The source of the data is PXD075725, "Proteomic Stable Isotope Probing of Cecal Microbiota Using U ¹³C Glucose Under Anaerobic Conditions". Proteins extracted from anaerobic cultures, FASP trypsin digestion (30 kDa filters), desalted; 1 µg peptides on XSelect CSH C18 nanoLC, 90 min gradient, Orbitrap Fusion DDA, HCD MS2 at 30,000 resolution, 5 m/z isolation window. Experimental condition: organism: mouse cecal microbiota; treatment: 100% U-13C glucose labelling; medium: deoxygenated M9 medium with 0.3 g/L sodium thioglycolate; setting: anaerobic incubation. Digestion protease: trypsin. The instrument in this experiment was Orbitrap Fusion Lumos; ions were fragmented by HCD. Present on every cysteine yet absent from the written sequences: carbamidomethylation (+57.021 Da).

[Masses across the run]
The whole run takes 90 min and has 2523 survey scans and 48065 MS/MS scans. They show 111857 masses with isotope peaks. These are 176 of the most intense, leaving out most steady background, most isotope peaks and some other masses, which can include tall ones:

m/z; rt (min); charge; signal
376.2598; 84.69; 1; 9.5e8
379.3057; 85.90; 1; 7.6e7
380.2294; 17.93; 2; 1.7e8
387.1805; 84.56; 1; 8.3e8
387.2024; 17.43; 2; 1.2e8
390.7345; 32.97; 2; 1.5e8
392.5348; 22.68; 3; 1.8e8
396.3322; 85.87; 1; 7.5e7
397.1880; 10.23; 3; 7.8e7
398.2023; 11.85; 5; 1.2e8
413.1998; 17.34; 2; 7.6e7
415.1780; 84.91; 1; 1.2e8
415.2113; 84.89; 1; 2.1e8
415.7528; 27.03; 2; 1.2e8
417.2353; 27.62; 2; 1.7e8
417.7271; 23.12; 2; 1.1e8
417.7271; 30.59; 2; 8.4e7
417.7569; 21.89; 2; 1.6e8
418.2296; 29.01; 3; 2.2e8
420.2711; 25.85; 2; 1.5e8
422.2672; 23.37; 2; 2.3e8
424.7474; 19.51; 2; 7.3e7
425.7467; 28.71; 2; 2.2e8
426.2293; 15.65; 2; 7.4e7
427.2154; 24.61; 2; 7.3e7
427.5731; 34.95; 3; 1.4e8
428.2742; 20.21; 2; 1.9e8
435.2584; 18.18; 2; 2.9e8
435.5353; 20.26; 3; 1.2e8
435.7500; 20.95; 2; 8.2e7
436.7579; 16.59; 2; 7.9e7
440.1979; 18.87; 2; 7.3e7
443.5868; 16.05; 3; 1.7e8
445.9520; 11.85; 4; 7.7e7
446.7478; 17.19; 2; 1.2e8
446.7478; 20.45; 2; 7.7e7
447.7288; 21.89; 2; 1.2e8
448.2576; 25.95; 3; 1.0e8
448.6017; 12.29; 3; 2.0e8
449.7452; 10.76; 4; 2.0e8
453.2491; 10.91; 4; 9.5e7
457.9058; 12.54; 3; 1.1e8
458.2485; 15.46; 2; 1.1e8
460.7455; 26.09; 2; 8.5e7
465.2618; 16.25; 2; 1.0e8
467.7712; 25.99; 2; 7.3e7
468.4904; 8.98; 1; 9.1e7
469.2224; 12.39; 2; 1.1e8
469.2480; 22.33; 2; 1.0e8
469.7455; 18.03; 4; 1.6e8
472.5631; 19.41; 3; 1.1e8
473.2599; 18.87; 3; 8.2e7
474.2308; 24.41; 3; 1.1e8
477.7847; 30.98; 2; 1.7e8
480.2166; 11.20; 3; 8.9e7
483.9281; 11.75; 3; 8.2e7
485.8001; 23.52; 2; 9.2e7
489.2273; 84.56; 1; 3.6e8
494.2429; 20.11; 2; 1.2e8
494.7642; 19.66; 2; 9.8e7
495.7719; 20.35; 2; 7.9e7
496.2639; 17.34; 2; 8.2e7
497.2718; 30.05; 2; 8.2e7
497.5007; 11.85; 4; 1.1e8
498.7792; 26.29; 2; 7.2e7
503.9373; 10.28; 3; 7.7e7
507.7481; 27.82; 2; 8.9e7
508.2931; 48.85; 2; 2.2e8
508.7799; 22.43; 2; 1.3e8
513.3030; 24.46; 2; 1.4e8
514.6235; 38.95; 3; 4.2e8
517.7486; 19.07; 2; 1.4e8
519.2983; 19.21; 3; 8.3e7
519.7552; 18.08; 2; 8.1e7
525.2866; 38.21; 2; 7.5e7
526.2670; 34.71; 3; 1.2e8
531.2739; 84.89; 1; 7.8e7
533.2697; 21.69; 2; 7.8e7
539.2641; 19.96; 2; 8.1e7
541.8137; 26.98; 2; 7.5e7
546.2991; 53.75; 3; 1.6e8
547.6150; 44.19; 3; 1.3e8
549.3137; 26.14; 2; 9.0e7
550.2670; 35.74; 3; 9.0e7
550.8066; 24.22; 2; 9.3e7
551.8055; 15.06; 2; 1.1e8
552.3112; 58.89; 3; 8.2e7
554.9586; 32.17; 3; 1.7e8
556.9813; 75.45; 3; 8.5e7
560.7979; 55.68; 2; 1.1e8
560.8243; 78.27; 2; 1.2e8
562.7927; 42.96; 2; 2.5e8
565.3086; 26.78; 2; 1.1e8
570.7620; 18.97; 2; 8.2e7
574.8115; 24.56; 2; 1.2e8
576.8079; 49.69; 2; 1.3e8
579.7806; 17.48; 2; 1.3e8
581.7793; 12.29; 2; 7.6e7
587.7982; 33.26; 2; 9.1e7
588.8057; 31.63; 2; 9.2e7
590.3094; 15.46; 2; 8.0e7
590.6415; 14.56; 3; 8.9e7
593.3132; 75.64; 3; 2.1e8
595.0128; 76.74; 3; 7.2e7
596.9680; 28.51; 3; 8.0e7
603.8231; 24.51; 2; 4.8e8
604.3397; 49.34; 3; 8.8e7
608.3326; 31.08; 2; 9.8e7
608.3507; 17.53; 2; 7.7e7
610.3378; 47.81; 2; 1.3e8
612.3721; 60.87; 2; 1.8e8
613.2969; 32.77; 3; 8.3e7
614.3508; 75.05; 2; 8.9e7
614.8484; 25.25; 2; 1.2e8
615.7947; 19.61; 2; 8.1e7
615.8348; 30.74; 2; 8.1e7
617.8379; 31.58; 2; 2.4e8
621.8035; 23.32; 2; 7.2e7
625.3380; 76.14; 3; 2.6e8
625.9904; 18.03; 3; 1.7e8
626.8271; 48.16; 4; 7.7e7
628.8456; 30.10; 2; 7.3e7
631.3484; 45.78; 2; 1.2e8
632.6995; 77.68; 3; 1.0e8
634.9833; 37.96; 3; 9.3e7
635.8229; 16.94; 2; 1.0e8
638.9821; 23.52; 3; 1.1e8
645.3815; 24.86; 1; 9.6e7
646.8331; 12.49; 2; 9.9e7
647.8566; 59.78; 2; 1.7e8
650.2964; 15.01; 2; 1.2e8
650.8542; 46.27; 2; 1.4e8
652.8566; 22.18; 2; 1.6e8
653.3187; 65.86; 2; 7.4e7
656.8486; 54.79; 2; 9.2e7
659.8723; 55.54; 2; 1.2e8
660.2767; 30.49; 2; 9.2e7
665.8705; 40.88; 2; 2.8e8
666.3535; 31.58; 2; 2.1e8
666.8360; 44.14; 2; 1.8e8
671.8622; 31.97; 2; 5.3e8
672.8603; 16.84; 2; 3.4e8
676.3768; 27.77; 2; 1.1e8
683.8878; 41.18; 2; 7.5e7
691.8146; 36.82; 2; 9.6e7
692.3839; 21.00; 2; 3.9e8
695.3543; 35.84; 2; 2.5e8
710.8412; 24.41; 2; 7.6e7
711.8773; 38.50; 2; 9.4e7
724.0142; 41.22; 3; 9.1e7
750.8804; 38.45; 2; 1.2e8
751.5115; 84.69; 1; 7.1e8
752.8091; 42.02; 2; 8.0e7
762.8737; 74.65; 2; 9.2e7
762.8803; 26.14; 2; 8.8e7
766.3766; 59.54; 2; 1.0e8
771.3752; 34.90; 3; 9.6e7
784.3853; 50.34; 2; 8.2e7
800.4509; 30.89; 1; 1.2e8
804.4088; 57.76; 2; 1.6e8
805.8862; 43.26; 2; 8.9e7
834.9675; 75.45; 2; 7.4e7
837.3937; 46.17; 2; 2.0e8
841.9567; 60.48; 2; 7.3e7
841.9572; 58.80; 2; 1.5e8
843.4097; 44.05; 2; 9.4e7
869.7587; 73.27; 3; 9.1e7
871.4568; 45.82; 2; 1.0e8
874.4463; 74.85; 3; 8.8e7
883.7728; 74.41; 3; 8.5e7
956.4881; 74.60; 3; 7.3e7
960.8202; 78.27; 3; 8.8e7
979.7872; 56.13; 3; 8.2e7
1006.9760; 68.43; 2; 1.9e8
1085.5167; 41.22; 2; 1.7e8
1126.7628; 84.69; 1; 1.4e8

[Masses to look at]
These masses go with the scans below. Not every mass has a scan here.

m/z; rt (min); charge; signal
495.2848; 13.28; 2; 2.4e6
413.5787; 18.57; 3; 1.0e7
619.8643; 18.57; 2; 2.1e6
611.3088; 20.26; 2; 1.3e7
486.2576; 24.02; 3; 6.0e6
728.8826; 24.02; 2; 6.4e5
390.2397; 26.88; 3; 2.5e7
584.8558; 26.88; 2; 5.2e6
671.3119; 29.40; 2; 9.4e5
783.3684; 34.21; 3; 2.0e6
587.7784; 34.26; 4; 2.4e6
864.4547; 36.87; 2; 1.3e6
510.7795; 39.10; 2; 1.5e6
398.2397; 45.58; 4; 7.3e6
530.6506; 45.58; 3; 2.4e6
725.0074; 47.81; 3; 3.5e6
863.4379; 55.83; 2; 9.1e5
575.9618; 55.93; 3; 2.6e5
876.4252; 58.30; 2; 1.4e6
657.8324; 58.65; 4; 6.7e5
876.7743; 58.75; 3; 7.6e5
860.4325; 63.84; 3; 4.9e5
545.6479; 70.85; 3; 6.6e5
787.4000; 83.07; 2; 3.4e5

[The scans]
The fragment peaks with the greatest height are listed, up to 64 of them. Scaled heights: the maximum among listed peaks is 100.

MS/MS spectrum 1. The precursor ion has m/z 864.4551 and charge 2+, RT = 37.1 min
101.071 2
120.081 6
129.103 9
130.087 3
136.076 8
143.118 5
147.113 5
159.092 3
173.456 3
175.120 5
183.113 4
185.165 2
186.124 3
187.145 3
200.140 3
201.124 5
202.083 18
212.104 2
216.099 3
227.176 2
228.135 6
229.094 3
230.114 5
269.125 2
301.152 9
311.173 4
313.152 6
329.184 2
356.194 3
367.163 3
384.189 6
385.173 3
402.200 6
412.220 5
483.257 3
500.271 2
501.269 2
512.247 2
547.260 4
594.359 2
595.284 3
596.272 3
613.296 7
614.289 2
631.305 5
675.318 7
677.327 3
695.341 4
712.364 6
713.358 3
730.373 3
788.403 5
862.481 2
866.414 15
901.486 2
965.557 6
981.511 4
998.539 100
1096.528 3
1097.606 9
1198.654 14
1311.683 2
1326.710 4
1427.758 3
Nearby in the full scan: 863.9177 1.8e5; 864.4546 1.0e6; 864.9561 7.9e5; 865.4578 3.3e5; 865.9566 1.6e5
Peak identities:
998.54,y9
202.08,b2
1198.65,y11
1097.61,y10
301.15,b3
613.30,b6-H2O
675.32,y6
384.19,b4-H2O
712.36,b7-H2O
402.20,b4
175.12,y1
230.11,internal TQ
631.31,b6
201.12,internal VT
788.40,y7
547.26,y5
981.51,y9-NH3
1326.71,y12
183.11,internal VT-H2O
311.17,internal VTQ-H2O
1427.76,y13
730.37,b7
356.19,internal LQN
385.17,b4-NH3
512.25,b5-H2O
212.10,internal TQ-H2O
227.18,internal LL
101.07,immonium Q
901.49,y8
329.18,internal VTQ
Proposed sequence: SNVTQTVPLLQNSNGR
Probability correct: 0.99

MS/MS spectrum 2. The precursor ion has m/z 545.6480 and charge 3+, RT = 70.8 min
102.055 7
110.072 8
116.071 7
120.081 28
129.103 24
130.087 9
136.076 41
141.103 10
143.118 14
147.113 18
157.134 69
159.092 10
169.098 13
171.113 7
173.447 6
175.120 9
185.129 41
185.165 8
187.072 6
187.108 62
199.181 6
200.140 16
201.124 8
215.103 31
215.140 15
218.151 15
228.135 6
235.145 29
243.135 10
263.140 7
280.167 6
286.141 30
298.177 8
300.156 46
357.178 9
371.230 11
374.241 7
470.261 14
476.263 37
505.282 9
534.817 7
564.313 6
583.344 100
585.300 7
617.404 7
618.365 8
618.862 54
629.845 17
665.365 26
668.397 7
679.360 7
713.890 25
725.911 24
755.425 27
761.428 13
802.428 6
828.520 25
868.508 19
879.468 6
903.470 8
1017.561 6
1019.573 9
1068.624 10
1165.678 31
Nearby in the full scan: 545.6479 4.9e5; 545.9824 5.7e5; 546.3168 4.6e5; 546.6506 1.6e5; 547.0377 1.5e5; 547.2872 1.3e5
Peak identities:
583.34,y11++
157.13,a2
187.11,internal DV-CO
618.86,y12++
300.16,b3
185.13,b2
1165.68,y11
215.10,internal DV
286.14,internal ADV
755.43,y7
129.10,y1-H2O
725.91,y14++
868.51,y8
147.11,y1
200.14,y2-H2O
218.15,y2
470.26,b5
143.12,internal VA-CO
169.10,internal AP
761.43,y15++
141.10,internal AP-CO
1068.62,y10
130.09,y1-NH3
357.18,internal ADVA
505.28,y5
201.12,y2-NH3
298.18,internal PSL
110.07,immonium H
618.37,y6
374.24,y4
171.11,internal VA
668.40,y13++
534.82,y10++
187.07,internal AD
280.17,internal PSL-H2O
228.14,internal GVA
Proposed sequence: LADVAPSLLHIMGVAK
Probability correct: 0.99

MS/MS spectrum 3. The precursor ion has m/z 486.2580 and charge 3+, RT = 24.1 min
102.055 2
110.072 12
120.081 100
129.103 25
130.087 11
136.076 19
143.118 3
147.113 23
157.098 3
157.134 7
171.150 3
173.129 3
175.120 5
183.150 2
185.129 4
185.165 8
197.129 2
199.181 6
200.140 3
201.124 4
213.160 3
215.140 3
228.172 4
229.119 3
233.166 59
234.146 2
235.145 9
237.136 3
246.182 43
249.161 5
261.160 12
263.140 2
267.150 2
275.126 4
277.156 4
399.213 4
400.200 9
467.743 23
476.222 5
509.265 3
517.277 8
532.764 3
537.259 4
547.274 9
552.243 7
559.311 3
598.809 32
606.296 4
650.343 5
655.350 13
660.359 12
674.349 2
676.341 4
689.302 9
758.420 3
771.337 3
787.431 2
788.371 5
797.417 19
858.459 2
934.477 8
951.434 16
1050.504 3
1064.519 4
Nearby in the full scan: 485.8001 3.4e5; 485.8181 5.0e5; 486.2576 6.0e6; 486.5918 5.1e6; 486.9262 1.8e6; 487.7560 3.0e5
Peak identities:
120.08,immonium F
233.17,a2
246.18,y2
598.81,y10++
129.10,y1-H2O
467.74,y8++
147.11,y1
136.08,immonium Y
797.42,b6
655.35,y11++
110.07,immonium H
660.36,b5
261.16,b2
130.09,y1-NH3
400.20,internal YVH
547.27,y5
235.15,internal YV-CO
517.28,y9++
934.48,y8
249.16,internal LY-CO
228.17,y2-H2O
537.26,internal YVHH
275.13,internal HH
606.30,b10++
399.21,b6++
277.16,internal LY
237.14,internal VH
263.14,internal YV
102.06,immonium E
Proposed sequence: FLYVHHLGEDVK
Probability correct: 0.99

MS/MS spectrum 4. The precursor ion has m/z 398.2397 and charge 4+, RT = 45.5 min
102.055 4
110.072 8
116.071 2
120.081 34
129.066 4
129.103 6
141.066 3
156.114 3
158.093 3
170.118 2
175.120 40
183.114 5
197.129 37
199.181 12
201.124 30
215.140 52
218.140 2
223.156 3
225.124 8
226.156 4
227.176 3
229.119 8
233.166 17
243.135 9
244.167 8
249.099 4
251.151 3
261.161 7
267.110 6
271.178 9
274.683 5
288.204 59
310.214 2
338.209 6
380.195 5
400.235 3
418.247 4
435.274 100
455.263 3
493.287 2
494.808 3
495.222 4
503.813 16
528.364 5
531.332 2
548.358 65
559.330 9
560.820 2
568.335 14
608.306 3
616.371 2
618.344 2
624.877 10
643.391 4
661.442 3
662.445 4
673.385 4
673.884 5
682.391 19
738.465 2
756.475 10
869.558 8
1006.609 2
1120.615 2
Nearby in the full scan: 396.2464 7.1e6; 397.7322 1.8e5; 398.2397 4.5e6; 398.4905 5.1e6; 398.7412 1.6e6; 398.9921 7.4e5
Peak identities:
682.39,y11++
503.81,y8++
568.34,y9++
199.18,a2
624.88,y10++
756.48,y6
559.33,y9-H2O++
869.56,y7
244.17,y2
110.07,immonium H
129.10,y1-H2O
528.36,y4
380.20,internal IEH
673.88,y11-H2O++ isotope
673.39,y11-H2O++
643.39,y5
102.06,immonium E
226.16,y2-H2O
495.22,internal DIEH
494.81,y8-H2O++
227.18,b2
455.26,y11+++
738.47,y6-H2O
Proposed sequence: ILDIEHLLDRKPK
Probability correct: 0.99

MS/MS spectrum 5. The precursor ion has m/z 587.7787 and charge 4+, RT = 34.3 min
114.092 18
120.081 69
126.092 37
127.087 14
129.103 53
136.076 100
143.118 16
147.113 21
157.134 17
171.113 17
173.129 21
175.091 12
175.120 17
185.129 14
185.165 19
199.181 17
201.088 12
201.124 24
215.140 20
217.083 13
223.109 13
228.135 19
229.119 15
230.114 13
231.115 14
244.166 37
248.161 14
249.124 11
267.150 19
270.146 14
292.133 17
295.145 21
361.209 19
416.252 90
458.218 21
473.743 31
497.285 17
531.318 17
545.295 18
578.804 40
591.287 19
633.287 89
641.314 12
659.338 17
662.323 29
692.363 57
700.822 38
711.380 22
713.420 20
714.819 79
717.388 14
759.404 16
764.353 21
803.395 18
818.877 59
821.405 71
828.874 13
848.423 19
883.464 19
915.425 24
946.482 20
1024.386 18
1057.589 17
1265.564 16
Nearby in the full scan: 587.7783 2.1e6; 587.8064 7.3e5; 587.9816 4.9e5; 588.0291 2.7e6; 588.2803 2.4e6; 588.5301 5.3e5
Peak identities:
136.08,immonium Y
416.25,y4
633.29,b10++
714.82,b11++
821.41,y7
120.08,immonium F
692.36,y6
129.10,y1-H2O
201.12,internal VE-CO
764.35,b12++
147.11,y1
803.40,y7-H2O
545.30,y5
1265.56,b10
229.12,internal VE
248.16,y2
270.15,internal PAT
828.87,b13++
Proposed sequence: IKYDRTEDEDYVEFEPATK
Probability correct: 0.90

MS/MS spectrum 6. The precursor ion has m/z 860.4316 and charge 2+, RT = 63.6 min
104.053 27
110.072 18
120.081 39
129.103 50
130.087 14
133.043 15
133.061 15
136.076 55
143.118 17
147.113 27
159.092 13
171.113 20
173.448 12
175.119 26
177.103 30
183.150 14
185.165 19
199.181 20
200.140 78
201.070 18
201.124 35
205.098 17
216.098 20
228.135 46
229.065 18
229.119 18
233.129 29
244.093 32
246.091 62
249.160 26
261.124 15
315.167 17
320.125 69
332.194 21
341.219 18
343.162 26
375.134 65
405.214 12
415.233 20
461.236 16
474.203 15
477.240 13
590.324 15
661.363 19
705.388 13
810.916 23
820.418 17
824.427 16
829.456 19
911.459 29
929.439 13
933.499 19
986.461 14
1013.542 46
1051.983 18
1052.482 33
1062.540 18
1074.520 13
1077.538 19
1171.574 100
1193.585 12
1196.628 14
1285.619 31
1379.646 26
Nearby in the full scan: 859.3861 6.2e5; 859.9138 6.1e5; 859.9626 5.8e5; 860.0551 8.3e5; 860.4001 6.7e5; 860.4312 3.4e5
Peak identities: no assignments
Proposed sequence: unassigned
Some peaks fit a peptide that may have been co-isolated: GFDINPYSYALNTSR/2 at m/z 859.41, with y1 175.12, b2 205.10, b3 320.13, y4 477.24, y5 590.32, y6 661.36, y7 824.43, y8 911.46, y9 1074.52, y10 1171.57, y11 1285.62

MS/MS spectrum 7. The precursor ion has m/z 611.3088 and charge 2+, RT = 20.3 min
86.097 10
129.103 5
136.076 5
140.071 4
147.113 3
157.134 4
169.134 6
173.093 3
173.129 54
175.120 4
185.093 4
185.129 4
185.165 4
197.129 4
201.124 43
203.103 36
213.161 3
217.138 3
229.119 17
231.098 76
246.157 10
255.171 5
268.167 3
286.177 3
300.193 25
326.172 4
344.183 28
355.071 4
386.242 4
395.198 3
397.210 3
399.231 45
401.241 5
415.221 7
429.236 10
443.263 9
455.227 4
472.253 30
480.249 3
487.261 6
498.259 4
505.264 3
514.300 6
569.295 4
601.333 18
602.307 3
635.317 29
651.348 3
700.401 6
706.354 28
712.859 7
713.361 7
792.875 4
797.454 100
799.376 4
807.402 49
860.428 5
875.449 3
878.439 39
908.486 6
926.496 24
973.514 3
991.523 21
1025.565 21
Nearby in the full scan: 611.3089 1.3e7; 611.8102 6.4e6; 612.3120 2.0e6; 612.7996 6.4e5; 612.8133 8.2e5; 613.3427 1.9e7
Peak identities:
231.10,b2
807.40,y7
878.44,y8
203.10,a2
472.25,y4
635.32,y5
706.35,y6
344.18,b3
991.52,y9
246.16,y2
86.10,immonium L/I
415.22,b4
487.26,y9-H2O++
136.08,immonium Y
860.43,y8-H2O
175.12,y1
455.23,y4-NH3
569.30,b6-H2O
185.13,internal LA
326.17,b3-H2O
157.13,internal LA-CO
498.26,b5-H2O
397.21,b4-H2O
395.20,y7-H2O++
173.09,internal AT
286.18,internal LAT
268.17,internal LAT-H2O
973.51,y9-H2O
602.31,precursor-H2O++
Proposed sequence: TELATAYPEAR
Probability correct: 0.99

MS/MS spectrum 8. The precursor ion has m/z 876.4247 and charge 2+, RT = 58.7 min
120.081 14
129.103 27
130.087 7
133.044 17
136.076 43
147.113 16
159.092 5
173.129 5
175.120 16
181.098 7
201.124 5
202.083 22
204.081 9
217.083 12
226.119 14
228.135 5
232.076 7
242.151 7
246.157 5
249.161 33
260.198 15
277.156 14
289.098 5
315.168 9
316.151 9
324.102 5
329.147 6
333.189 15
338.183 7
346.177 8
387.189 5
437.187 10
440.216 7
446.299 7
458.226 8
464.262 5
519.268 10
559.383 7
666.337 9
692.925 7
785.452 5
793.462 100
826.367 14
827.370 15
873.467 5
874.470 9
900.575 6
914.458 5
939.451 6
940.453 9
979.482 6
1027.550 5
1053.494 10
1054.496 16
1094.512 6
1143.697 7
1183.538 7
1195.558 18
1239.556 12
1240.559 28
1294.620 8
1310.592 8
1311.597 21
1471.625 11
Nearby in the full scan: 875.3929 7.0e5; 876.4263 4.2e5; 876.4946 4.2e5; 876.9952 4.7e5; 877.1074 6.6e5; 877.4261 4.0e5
Peak identities:
1195.56,y11
175.12,y1
120.08,immonium F
217.08,b2
316.15,b3
1294.62,y12
458.23,b5
440.22,b5-H2O
979.48,y9
1094.51,y10
387.19,b4
464.26,y4
Proposed sequence: SEVAAVTDSEALDAAFR
Probability correct: 0.90

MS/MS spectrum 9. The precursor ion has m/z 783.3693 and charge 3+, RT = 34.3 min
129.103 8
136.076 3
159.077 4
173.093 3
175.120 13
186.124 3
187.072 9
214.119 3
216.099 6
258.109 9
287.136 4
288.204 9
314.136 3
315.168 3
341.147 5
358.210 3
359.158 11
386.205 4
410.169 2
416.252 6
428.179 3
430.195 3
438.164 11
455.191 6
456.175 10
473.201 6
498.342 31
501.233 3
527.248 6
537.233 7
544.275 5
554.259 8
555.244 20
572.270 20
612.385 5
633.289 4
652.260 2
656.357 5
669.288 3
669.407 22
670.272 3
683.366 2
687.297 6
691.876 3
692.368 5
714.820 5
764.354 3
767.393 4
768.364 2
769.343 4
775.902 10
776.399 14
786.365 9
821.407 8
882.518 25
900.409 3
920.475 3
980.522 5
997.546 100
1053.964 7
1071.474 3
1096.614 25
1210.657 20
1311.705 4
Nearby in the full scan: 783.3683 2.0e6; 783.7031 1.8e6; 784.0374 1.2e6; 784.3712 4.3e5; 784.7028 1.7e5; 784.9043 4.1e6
Same neutral mass as scan 5, in a different charge state and at about the same time. Shared peaks include that scan's b10++, b11++, b12++, y4, y6 and y7.
Peak identities:
129.10,y1-H2O
821.41,y7
1053.96,y17++
416.25,y4
692.37,y6
714.82,b11++
633.29,b10++
920.48,y8
764.35,b12++
136.08,immonium Y
Proposed sequence: IKYDRTEDEDYVEFEPATK
Probability correct: 0.90

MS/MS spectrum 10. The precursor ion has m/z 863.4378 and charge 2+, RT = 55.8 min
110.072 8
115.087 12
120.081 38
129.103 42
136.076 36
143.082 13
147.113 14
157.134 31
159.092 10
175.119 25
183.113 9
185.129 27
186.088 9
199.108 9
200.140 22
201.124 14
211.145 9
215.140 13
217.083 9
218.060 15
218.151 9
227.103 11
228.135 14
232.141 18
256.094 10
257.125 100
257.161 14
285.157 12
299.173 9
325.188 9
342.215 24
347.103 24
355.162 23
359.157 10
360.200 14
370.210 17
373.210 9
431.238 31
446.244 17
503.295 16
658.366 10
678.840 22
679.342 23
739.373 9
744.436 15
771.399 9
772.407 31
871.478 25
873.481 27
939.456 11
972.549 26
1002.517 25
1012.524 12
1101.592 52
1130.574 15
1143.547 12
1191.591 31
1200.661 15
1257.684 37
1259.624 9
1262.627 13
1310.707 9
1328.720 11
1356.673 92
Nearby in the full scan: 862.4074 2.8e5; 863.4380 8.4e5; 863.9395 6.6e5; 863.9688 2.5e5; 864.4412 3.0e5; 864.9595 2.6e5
Peak identities:
257.13,b3
1356.67,y12
431.24,y4
772.41,y7
175.12,y1
871.48,y8
1002.52,y9
342.22,a4
355.16,internal PEQ
679.34,y12++ isotope
678.84,y12++
232.14,y2
370.21,b4
1130.57,y10
360.20,y3
143.08,b2
115.09,a2
658.37,y6
1259.62,y11
325.19,internal NLP
299.17,internal ANL
Proposed sequence: AANLPEQMVNNIAQGR
Probability correct: 0.99

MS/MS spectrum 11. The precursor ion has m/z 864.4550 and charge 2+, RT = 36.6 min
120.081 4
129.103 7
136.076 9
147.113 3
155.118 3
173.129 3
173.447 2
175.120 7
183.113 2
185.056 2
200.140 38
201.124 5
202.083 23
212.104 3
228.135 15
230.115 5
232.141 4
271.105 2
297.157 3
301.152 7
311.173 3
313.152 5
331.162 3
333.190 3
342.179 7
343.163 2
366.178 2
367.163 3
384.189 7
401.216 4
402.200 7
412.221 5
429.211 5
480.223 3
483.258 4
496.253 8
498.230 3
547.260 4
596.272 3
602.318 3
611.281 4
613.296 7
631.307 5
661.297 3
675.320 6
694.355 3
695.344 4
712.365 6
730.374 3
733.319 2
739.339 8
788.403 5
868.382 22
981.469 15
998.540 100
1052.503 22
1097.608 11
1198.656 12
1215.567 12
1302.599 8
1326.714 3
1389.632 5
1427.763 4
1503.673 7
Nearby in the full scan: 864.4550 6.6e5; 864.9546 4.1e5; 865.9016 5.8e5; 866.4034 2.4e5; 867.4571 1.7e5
Same precursor as scan 1 and at about the same time. Recurring here: that scan's y5, y6, y7, y9, y10, y11, y12 and y13.
Peak identities:
998.54,y9
202.08,b2
1198.66,y11
1097.61,y10
384.19,b4-H2O
301.15,b3
175.12,y1
402.20,b4
613.30,b6-H2O
712.37,b7-H2O
675.32,y6
788.40,y7
631.31,b6
313.15,internal TQT-H2O
230.12,internal TQ
201.12,internal VT
547.26,y5
232.14,y2
1427.76,y13
1326.71,y12
730.37,b7
212.10,internal TQ-H2O
331.16,internal TQT
173.13,internal VT-CO
185.06,b2-NH3
183.11,internal VT-H2O
Proposed sequence: SNVTQTVPLLQNSNGR
Probability correct: 0.99

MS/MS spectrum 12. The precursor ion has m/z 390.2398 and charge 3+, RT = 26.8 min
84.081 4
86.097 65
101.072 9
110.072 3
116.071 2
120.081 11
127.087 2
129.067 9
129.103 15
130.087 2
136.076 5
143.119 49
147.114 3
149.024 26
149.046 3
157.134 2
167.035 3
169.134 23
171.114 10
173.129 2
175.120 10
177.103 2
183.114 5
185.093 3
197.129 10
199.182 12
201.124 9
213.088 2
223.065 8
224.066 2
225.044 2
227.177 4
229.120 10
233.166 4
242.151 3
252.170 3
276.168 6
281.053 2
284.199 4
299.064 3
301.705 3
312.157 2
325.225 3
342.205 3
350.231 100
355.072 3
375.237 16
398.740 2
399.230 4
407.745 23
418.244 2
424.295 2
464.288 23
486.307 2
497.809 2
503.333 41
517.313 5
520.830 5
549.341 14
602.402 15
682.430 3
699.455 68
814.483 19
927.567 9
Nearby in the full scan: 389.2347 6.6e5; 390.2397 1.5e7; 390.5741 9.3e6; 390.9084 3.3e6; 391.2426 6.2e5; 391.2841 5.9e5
Peak identities:
350.23,y6++
699.46,y6
86.10,immonium L/I
143.12,internal GI-CO
503.33,y4
169.13,internal PV-CO
407.75,y7++
464.29,y8++
814.48,y7
375.24,y3
602.40,y5
549.34,y10++
199.18,internal IL-CO
197.13,internal PV
171.11,internal GI
229.12,internal LD
175.12,y1
201.12,internal VT
129.07,b2
101.07,a2
927.57,y8
276.17,y2
183.11,internal VT-H2O
520.83,y9++
399.23,y7-NH3++
84.08,immonium K-NH3
284.20,internal GIL
227.18,internal IL
342.21,internal ILD
682.43,y6-NH3
242.15,b3
301.71,y5++
252.17,y4++
185.09,internal DP-CO
325.23,internal PVK
398.74,y7-H2O++
312.16,internal DPV
213.09,internal DP
173.13,internal VT-CO
486.31,y4-NH3
424.30,internal PVKV
Proposed sequence: AGILDPVKVTR
Probability correct: 0.99

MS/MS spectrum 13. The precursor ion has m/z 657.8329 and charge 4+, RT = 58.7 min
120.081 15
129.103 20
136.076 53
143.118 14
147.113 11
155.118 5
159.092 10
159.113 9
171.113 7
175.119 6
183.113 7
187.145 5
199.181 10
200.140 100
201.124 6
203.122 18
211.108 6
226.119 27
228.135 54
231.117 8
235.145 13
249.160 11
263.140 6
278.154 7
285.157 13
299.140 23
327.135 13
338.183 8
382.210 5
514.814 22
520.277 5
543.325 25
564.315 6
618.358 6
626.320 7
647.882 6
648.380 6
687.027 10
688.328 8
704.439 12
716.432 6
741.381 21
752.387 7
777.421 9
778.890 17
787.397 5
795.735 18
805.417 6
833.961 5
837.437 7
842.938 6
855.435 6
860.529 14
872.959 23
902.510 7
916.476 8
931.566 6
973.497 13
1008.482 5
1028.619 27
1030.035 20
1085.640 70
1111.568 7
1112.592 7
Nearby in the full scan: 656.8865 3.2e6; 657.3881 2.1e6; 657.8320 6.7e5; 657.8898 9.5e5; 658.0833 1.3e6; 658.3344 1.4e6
Peak identities:
136.08,immonium Y
226.12,b3-H2O
741.38,y18+++
1030.04,y17++
129.10,y1-H2O
795.74,y19+++
778.89,y13++
120.08,immonium F
973.50,y16++
147.11,y1
159.09,immonium W
687.03,y17+++
916.48,y15++
902.51,y7
1111.57,y18++
842.94,y14++
716.43,y6
Proposed sequence: GSVYYLNFKPEQNDAWQELAKK
Probability correct: 0.90

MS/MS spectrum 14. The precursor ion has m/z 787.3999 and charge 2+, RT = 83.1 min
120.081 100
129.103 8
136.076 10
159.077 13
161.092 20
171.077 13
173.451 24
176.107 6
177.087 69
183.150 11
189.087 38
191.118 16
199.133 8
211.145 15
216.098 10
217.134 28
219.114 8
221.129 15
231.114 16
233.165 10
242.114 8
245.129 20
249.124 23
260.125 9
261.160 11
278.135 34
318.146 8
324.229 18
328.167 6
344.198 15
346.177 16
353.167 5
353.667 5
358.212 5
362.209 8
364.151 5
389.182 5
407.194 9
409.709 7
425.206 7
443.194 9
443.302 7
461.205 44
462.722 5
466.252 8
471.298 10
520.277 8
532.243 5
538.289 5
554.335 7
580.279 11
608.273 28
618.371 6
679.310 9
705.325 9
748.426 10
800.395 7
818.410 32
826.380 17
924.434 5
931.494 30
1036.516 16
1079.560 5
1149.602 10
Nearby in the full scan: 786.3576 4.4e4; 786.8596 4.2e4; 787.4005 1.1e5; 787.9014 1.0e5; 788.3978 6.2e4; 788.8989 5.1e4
Peak identities:
120.08,immonium F
177.09,y2
461.21,internal PFTD
278.14,y3
608.27,internal PFTDF
324.23,internal PIL
826.38,b7
191.12,a2
346.18,internal PFT
1036.52,b9
344.20,internal LFT-H2O
159.08,y2-H2O
471.30,internal FPIL
1149.60,b10
748.43,y7
679.31,b6
407.19,y4-H2O
705.33,internal PFTDFP
260.13,y3-H2O
219.11,b2
362.21,internal LFT
520.28,y5-H2O
425.21,y4
328.17,internal PFT-H2O
538.29,y5
364.15,internal FTD
358.21,internal FPI
Proposed sequence: FAPFTDFPILFTSA
Probability correct: 0.99

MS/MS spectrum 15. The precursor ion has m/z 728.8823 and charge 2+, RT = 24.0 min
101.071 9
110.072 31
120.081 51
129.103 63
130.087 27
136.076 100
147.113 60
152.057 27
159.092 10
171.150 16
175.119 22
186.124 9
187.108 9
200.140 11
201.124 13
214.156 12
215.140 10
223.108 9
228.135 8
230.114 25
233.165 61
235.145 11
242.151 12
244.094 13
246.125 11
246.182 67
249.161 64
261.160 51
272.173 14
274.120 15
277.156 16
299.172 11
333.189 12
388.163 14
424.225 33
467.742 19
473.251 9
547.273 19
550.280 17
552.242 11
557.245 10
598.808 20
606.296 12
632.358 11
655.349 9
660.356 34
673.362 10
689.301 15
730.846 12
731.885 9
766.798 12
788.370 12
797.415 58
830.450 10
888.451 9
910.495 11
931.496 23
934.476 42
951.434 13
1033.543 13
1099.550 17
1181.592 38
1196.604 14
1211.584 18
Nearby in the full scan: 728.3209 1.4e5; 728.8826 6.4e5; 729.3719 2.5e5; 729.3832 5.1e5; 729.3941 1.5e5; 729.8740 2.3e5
The same neutral mass as scan 3, at another charge and at about the same time. The peaks in common include scan 3's b10++, y1, y2, y5, y8, y8++, y10++ and y11++.
Peak identities:
136.08,immonium Y
246.18,y2
249.16,internal LY-CO
129.10,y1-H2O
233.17,a2
147.11,y1
797.42,b6
120.08,immonium F
261.16,b2
934.48,y8
660.36,b5
424.23,b3
110.07,immonium H
130.09,y1-NH3
598.81,y10++
547.27,y5
467.74,y8++
1211.58,b10
277.16,internal LY
1196.60,y10
1033.54,y9
606.30,b10++
632.36,a5
910.50,b7
655.35,y11++
Proposed sequence: FLYVHHLGEDVK
Probability correct: 0.99

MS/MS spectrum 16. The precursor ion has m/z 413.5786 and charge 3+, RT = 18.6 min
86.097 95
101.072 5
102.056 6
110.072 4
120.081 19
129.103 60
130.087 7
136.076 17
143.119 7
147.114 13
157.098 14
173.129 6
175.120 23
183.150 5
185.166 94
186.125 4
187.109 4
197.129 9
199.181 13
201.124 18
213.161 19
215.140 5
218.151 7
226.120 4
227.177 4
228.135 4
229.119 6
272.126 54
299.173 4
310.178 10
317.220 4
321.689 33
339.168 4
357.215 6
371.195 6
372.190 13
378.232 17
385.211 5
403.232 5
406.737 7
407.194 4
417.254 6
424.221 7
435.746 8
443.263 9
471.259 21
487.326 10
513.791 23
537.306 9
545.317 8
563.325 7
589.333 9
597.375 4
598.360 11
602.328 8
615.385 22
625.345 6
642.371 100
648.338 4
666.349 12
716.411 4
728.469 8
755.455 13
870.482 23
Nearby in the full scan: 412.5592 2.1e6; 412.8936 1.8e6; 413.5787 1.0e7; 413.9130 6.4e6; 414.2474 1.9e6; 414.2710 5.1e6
Peak identities:
642.37,y5
86.10,immonium L/I
185.17,a2
129.10,internal VG-CO
272.13,internal GVD
321.69,y5++
513.79,y9++
175.12,y1
870.48,y7
213.16,b2
201.12,internal DL-CO
378.23,y6++
157.10,internal VG
755.46,y6
545.32,y4
435.75,y7++
563.33,y10++
625.35,y5-NH3
229.12,internal DL
371.20,internal VGVD
101.07,immonium Q
385.21,internal GVDL
226.12,internal PQ
Proposed sequence: IVGVDLPQNKR
Probability correct: 0.99
Probable co-eluting peptide: KGDAVVELNYK/3 at m/z 412.56, with y1 147.11, b2 186.13, y2 310.18, b4 372.19, y3 424.22, b5 471.26, y4 537.31, y5 666.35

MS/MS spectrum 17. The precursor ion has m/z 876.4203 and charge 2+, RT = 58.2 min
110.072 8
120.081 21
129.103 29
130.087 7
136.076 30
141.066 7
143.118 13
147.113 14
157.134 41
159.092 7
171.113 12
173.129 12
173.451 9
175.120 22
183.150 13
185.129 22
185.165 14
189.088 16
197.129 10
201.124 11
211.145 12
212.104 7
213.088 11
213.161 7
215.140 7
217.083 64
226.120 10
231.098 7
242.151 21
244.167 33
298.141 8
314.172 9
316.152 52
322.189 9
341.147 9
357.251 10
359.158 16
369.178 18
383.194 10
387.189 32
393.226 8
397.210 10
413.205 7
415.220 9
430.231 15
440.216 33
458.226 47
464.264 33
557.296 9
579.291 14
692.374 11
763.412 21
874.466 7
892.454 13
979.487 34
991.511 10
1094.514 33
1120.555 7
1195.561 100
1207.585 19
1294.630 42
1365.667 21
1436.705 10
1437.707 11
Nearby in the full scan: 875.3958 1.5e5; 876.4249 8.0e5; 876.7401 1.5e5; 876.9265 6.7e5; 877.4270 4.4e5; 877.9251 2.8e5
Same precursor as scan 8 and at about the same time. Shared peaks include scan 8's b4, b5, y1, y4, y9, y10, y11 and y12.
Peak identities:
1195.56,y11
217.08,b2
316.15,b3
458.23,b5
1294.63,y12
157.13,internal AL-CO
979.49,y9
440.22,b5-H2O
464.26,y4
1094.51,y10
387.19,b4
175.12,y1
185.13,internal AL
242.15,internal VAA
763.41,y7
1365.67,y13
120.08,immonium F
369.18,b4-H2O
189.09,a2
430.23,a5
579.29,y5
143.12,internal VA-CO
892.45,y8
171.11,internal VA
173.13,internal VT-CO
692.37,y6
201.12,internal VT
1437.71,y14 isotope
1436.71,y14
322.19,y2
557.30,b6
314.17,internal EAL
298.14,b3-H2O
393.23,y3
Proposed sequence: SEVAAVTDSEALDAAFR
Probability correct: 0.90

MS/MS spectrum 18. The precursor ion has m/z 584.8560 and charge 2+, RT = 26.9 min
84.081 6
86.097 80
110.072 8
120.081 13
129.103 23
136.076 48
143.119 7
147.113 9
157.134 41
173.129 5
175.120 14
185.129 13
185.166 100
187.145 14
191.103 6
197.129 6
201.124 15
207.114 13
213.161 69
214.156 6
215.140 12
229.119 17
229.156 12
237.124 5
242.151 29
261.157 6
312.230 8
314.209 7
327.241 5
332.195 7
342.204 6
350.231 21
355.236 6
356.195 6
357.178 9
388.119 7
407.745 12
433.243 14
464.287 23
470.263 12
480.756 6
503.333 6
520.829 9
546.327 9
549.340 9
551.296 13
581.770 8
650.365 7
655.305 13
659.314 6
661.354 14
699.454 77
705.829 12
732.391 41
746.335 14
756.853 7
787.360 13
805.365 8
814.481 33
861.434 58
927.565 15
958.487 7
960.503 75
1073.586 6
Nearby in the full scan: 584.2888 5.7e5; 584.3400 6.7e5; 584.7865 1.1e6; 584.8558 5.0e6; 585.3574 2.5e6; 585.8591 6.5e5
Same neutral mass as scan 12, at another charge and at about the same time. The peaks in common include that scan's y6, y6++, y7, y7++, y8, y8++, y9++ and y10++.
Peak identities:
86.10,immonium L/I
699.45,y6
814.48,y7
242.15,b3
464.29,y8++
350.23,y6++
927.57,y8
175.12,y1
407.75,y7++
470.26,b5
520.83,y9++
549.34,y10++
84.08,immonium K-NH3
355.24,b4
342.20,internal ILD
503.33,y4
214.16,a3
327.24,a4
Proposed sequence: AGILDPVKVTR
Probability correct: 0.99

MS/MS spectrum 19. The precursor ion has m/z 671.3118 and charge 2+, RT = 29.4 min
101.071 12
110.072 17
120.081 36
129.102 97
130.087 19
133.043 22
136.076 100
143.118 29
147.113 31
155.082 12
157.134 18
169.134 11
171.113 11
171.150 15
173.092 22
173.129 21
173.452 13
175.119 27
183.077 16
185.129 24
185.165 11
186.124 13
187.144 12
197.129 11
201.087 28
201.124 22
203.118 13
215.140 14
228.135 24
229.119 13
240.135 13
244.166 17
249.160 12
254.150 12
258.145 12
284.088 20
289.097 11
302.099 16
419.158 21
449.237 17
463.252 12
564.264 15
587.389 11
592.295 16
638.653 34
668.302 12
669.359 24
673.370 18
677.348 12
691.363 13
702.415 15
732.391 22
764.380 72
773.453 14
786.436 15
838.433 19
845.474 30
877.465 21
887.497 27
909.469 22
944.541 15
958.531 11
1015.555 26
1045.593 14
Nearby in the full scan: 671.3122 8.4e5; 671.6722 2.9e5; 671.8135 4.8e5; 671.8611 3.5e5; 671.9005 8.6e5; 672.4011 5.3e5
Peak identities:
136.08,immonium Y
129.10,y1-H2O
764.38,y8
147.11,y1
877.47,y9
284.09,b3-H2O
130.09,y1-NH3
449.24,y5
302.10,b3
564.26,y6
186.12,y2-H2O
677.35,y7
Proposed sequence: EGDYISLDGSTGK
Probability correct: 0.99

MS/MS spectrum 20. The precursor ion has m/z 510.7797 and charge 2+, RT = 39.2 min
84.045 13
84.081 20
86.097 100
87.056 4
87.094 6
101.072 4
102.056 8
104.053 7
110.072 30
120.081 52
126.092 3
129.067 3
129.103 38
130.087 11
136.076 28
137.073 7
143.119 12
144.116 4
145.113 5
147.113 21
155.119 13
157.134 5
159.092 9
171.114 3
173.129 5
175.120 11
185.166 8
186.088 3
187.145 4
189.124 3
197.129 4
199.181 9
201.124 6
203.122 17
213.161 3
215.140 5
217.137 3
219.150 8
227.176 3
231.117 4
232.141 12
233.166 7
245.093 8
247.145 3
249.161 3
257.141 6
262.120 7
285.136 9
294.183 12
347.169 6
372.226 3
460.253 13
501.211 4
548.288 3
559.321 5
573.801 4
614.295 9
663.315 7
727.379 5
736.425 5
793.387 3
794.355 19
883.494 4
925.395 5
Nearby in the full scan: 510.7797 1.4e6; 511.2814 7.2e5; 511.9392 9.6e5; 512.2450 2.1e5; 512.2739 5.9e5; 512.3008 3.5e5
Peak identities:
86.10,immonium L/I
120.08,immonium F
129.10,y1-H2O
110.07,immonium H
147.11,y1
84.08,immonium K-NH3
294.18,y2
130.09,y1-NH3
285.14,b2
199.18,internal II-CO
614.30,b5
257.14,a2
727.38,b6
736.43,y6
501.21,b4
883.49,y7
227.18,internal II
Proposed sequence: HFTDIIFK
Probability correct: 0.99

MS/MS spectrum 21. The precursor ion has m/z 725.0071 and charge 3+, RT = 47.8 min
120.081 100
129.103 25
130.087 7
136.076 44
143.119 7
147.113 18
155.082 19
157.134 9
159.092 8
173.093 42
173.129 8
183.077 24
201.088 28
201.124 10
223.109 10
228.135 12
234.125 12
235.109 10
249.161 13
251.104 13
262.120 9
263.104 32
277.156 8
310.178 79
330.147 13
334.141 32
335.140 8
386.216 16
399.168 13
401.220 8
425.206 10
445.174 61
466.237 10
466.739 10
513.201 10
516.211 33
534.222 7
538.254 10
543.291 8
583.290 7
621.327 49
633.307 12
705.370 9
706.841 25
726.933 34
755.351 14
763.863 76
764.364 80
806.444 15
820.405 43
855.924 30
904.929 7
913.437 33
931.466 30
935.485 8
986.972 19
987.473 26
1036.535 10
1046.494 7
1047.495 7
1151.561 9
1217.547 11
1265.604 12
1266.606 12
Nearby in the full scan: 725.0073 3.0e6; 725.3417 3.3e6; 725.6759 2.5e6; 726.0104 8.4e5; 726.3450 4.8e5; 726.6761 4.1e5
Peak identities:
120.08,immonium F
764.36,y13++ isotope
310.18,y2
763.86,y13++
445.17,b4-H2O
621.33,y5
136.08,immonium Y
820.41,y14++
173.09,a2
913.44,y16++
516.21,b5-H2O
334.14,internal AFD
263.10,internal FD
855.92,y15++
201.09,b2
987.47,y17++ isotope
129.10,y1-H2O
706.84,y12++
183.08,b2-H2O
986.97,y17++
147.11,y1
806.44,y7
755.35,y13-NH3++
330.15,b3-H2O
633.31,y11++
1266.61,y11 isotope
1265.60,y11
234.13,internal NF-CO
228.14,internal IN
1036.54,y9
425.21,y3
235.11,internal FD-CO
262.12,internal NF
1151.56,y10
935.49,y8
904.93,y16-NH3++
534.22,b5
130.09,y1-NH3
Proposed sequence: EAFDAINFNDTEGKPVDYK
Probability correct: 0.99

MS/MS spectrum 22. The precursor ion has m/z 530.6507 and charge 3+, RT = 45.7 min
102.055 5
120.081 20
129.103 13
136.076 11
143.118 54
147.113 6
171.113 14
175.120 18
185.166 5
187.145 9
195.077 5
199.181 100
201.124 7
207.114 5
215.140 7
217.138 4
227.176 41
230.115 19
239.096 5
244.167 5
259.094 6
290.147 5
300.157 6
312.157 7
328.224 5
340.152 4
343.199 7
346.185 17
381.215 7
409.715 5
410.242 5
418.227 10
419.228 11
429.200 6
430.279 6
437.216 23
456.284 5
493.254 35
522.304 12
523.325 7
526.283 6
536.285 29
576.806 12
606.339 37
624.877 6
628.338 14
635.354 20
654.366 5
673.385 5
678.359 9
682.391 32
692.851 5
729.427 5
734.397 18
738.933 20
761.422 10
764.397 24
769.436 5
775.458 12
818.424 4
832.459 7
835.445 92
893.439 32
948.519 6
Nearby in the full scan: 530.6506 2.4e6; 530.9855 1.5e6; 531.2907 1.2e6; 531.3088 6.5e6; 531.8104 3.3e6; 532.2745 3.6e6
Same neutral mass as scan 4, at another charge and at about the same time. Recurring here: scan 4's b2, y2, y10++ and y11++.
Peak identities:
199.18,a2
227.18,b2
682.39,y11++
738.93,y12++
129.10,y1-H2O
147.11,y1
624.88,y10++
673.39,y11-H2O++
102.06,immonium E
244.17,y2
Proposed sequence: ILDIEHLLDRKPK
Probability correct: 0.90

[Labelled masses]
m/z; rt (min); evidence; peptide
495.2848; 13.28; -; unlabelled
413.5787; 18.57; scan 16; IVGVDLPQNKR
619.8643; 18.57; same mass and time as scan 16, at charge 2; IVGVDLPQNKR
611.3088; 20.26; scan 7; TELATAYPEAR
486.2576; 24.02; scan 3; FLYVHHLGEDVK
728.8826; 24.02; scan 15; FLYVHHLGEDVK
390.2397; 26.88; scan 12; AGILDPVKVTR
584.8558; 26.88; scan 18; AGILDPVKVTR
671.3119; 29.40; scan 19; EGDYISLDGSTGK
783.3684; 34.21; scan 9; IKYDRTEDEDYVEFEPATK
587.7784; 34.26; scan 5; IKYDRTEDEDYVEFEPATK
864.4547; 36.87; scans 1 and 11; SNVTQTVPLLQNSNGR
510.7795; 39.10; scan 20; HFTDIIFK
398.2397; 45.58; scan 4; ILDIEHLLDRKPK
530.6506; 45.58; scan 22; ILDIEHLLDRKPK
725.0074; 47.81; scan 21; EAFDAINFNDTEGKPVDYK
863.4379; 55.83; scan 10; AANLPEQMVNNIAQGR
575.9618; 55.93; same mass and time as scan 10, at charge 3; AANLPEQMVNNIAQGR
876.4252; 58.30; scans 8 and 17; SEVAAVTDSEALDAAFR
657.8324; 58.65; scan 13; GSVYYLNFKPEQNDAWQELAKK
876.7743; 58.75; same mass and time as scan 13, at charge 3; GSVYYLNFKPEQNDAWQELAKK
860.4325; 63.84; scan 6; unlabelled
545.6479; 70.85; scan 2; LADVAPSLLHIMGVAK
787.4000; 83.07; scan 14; FAPFTDFPILFTSA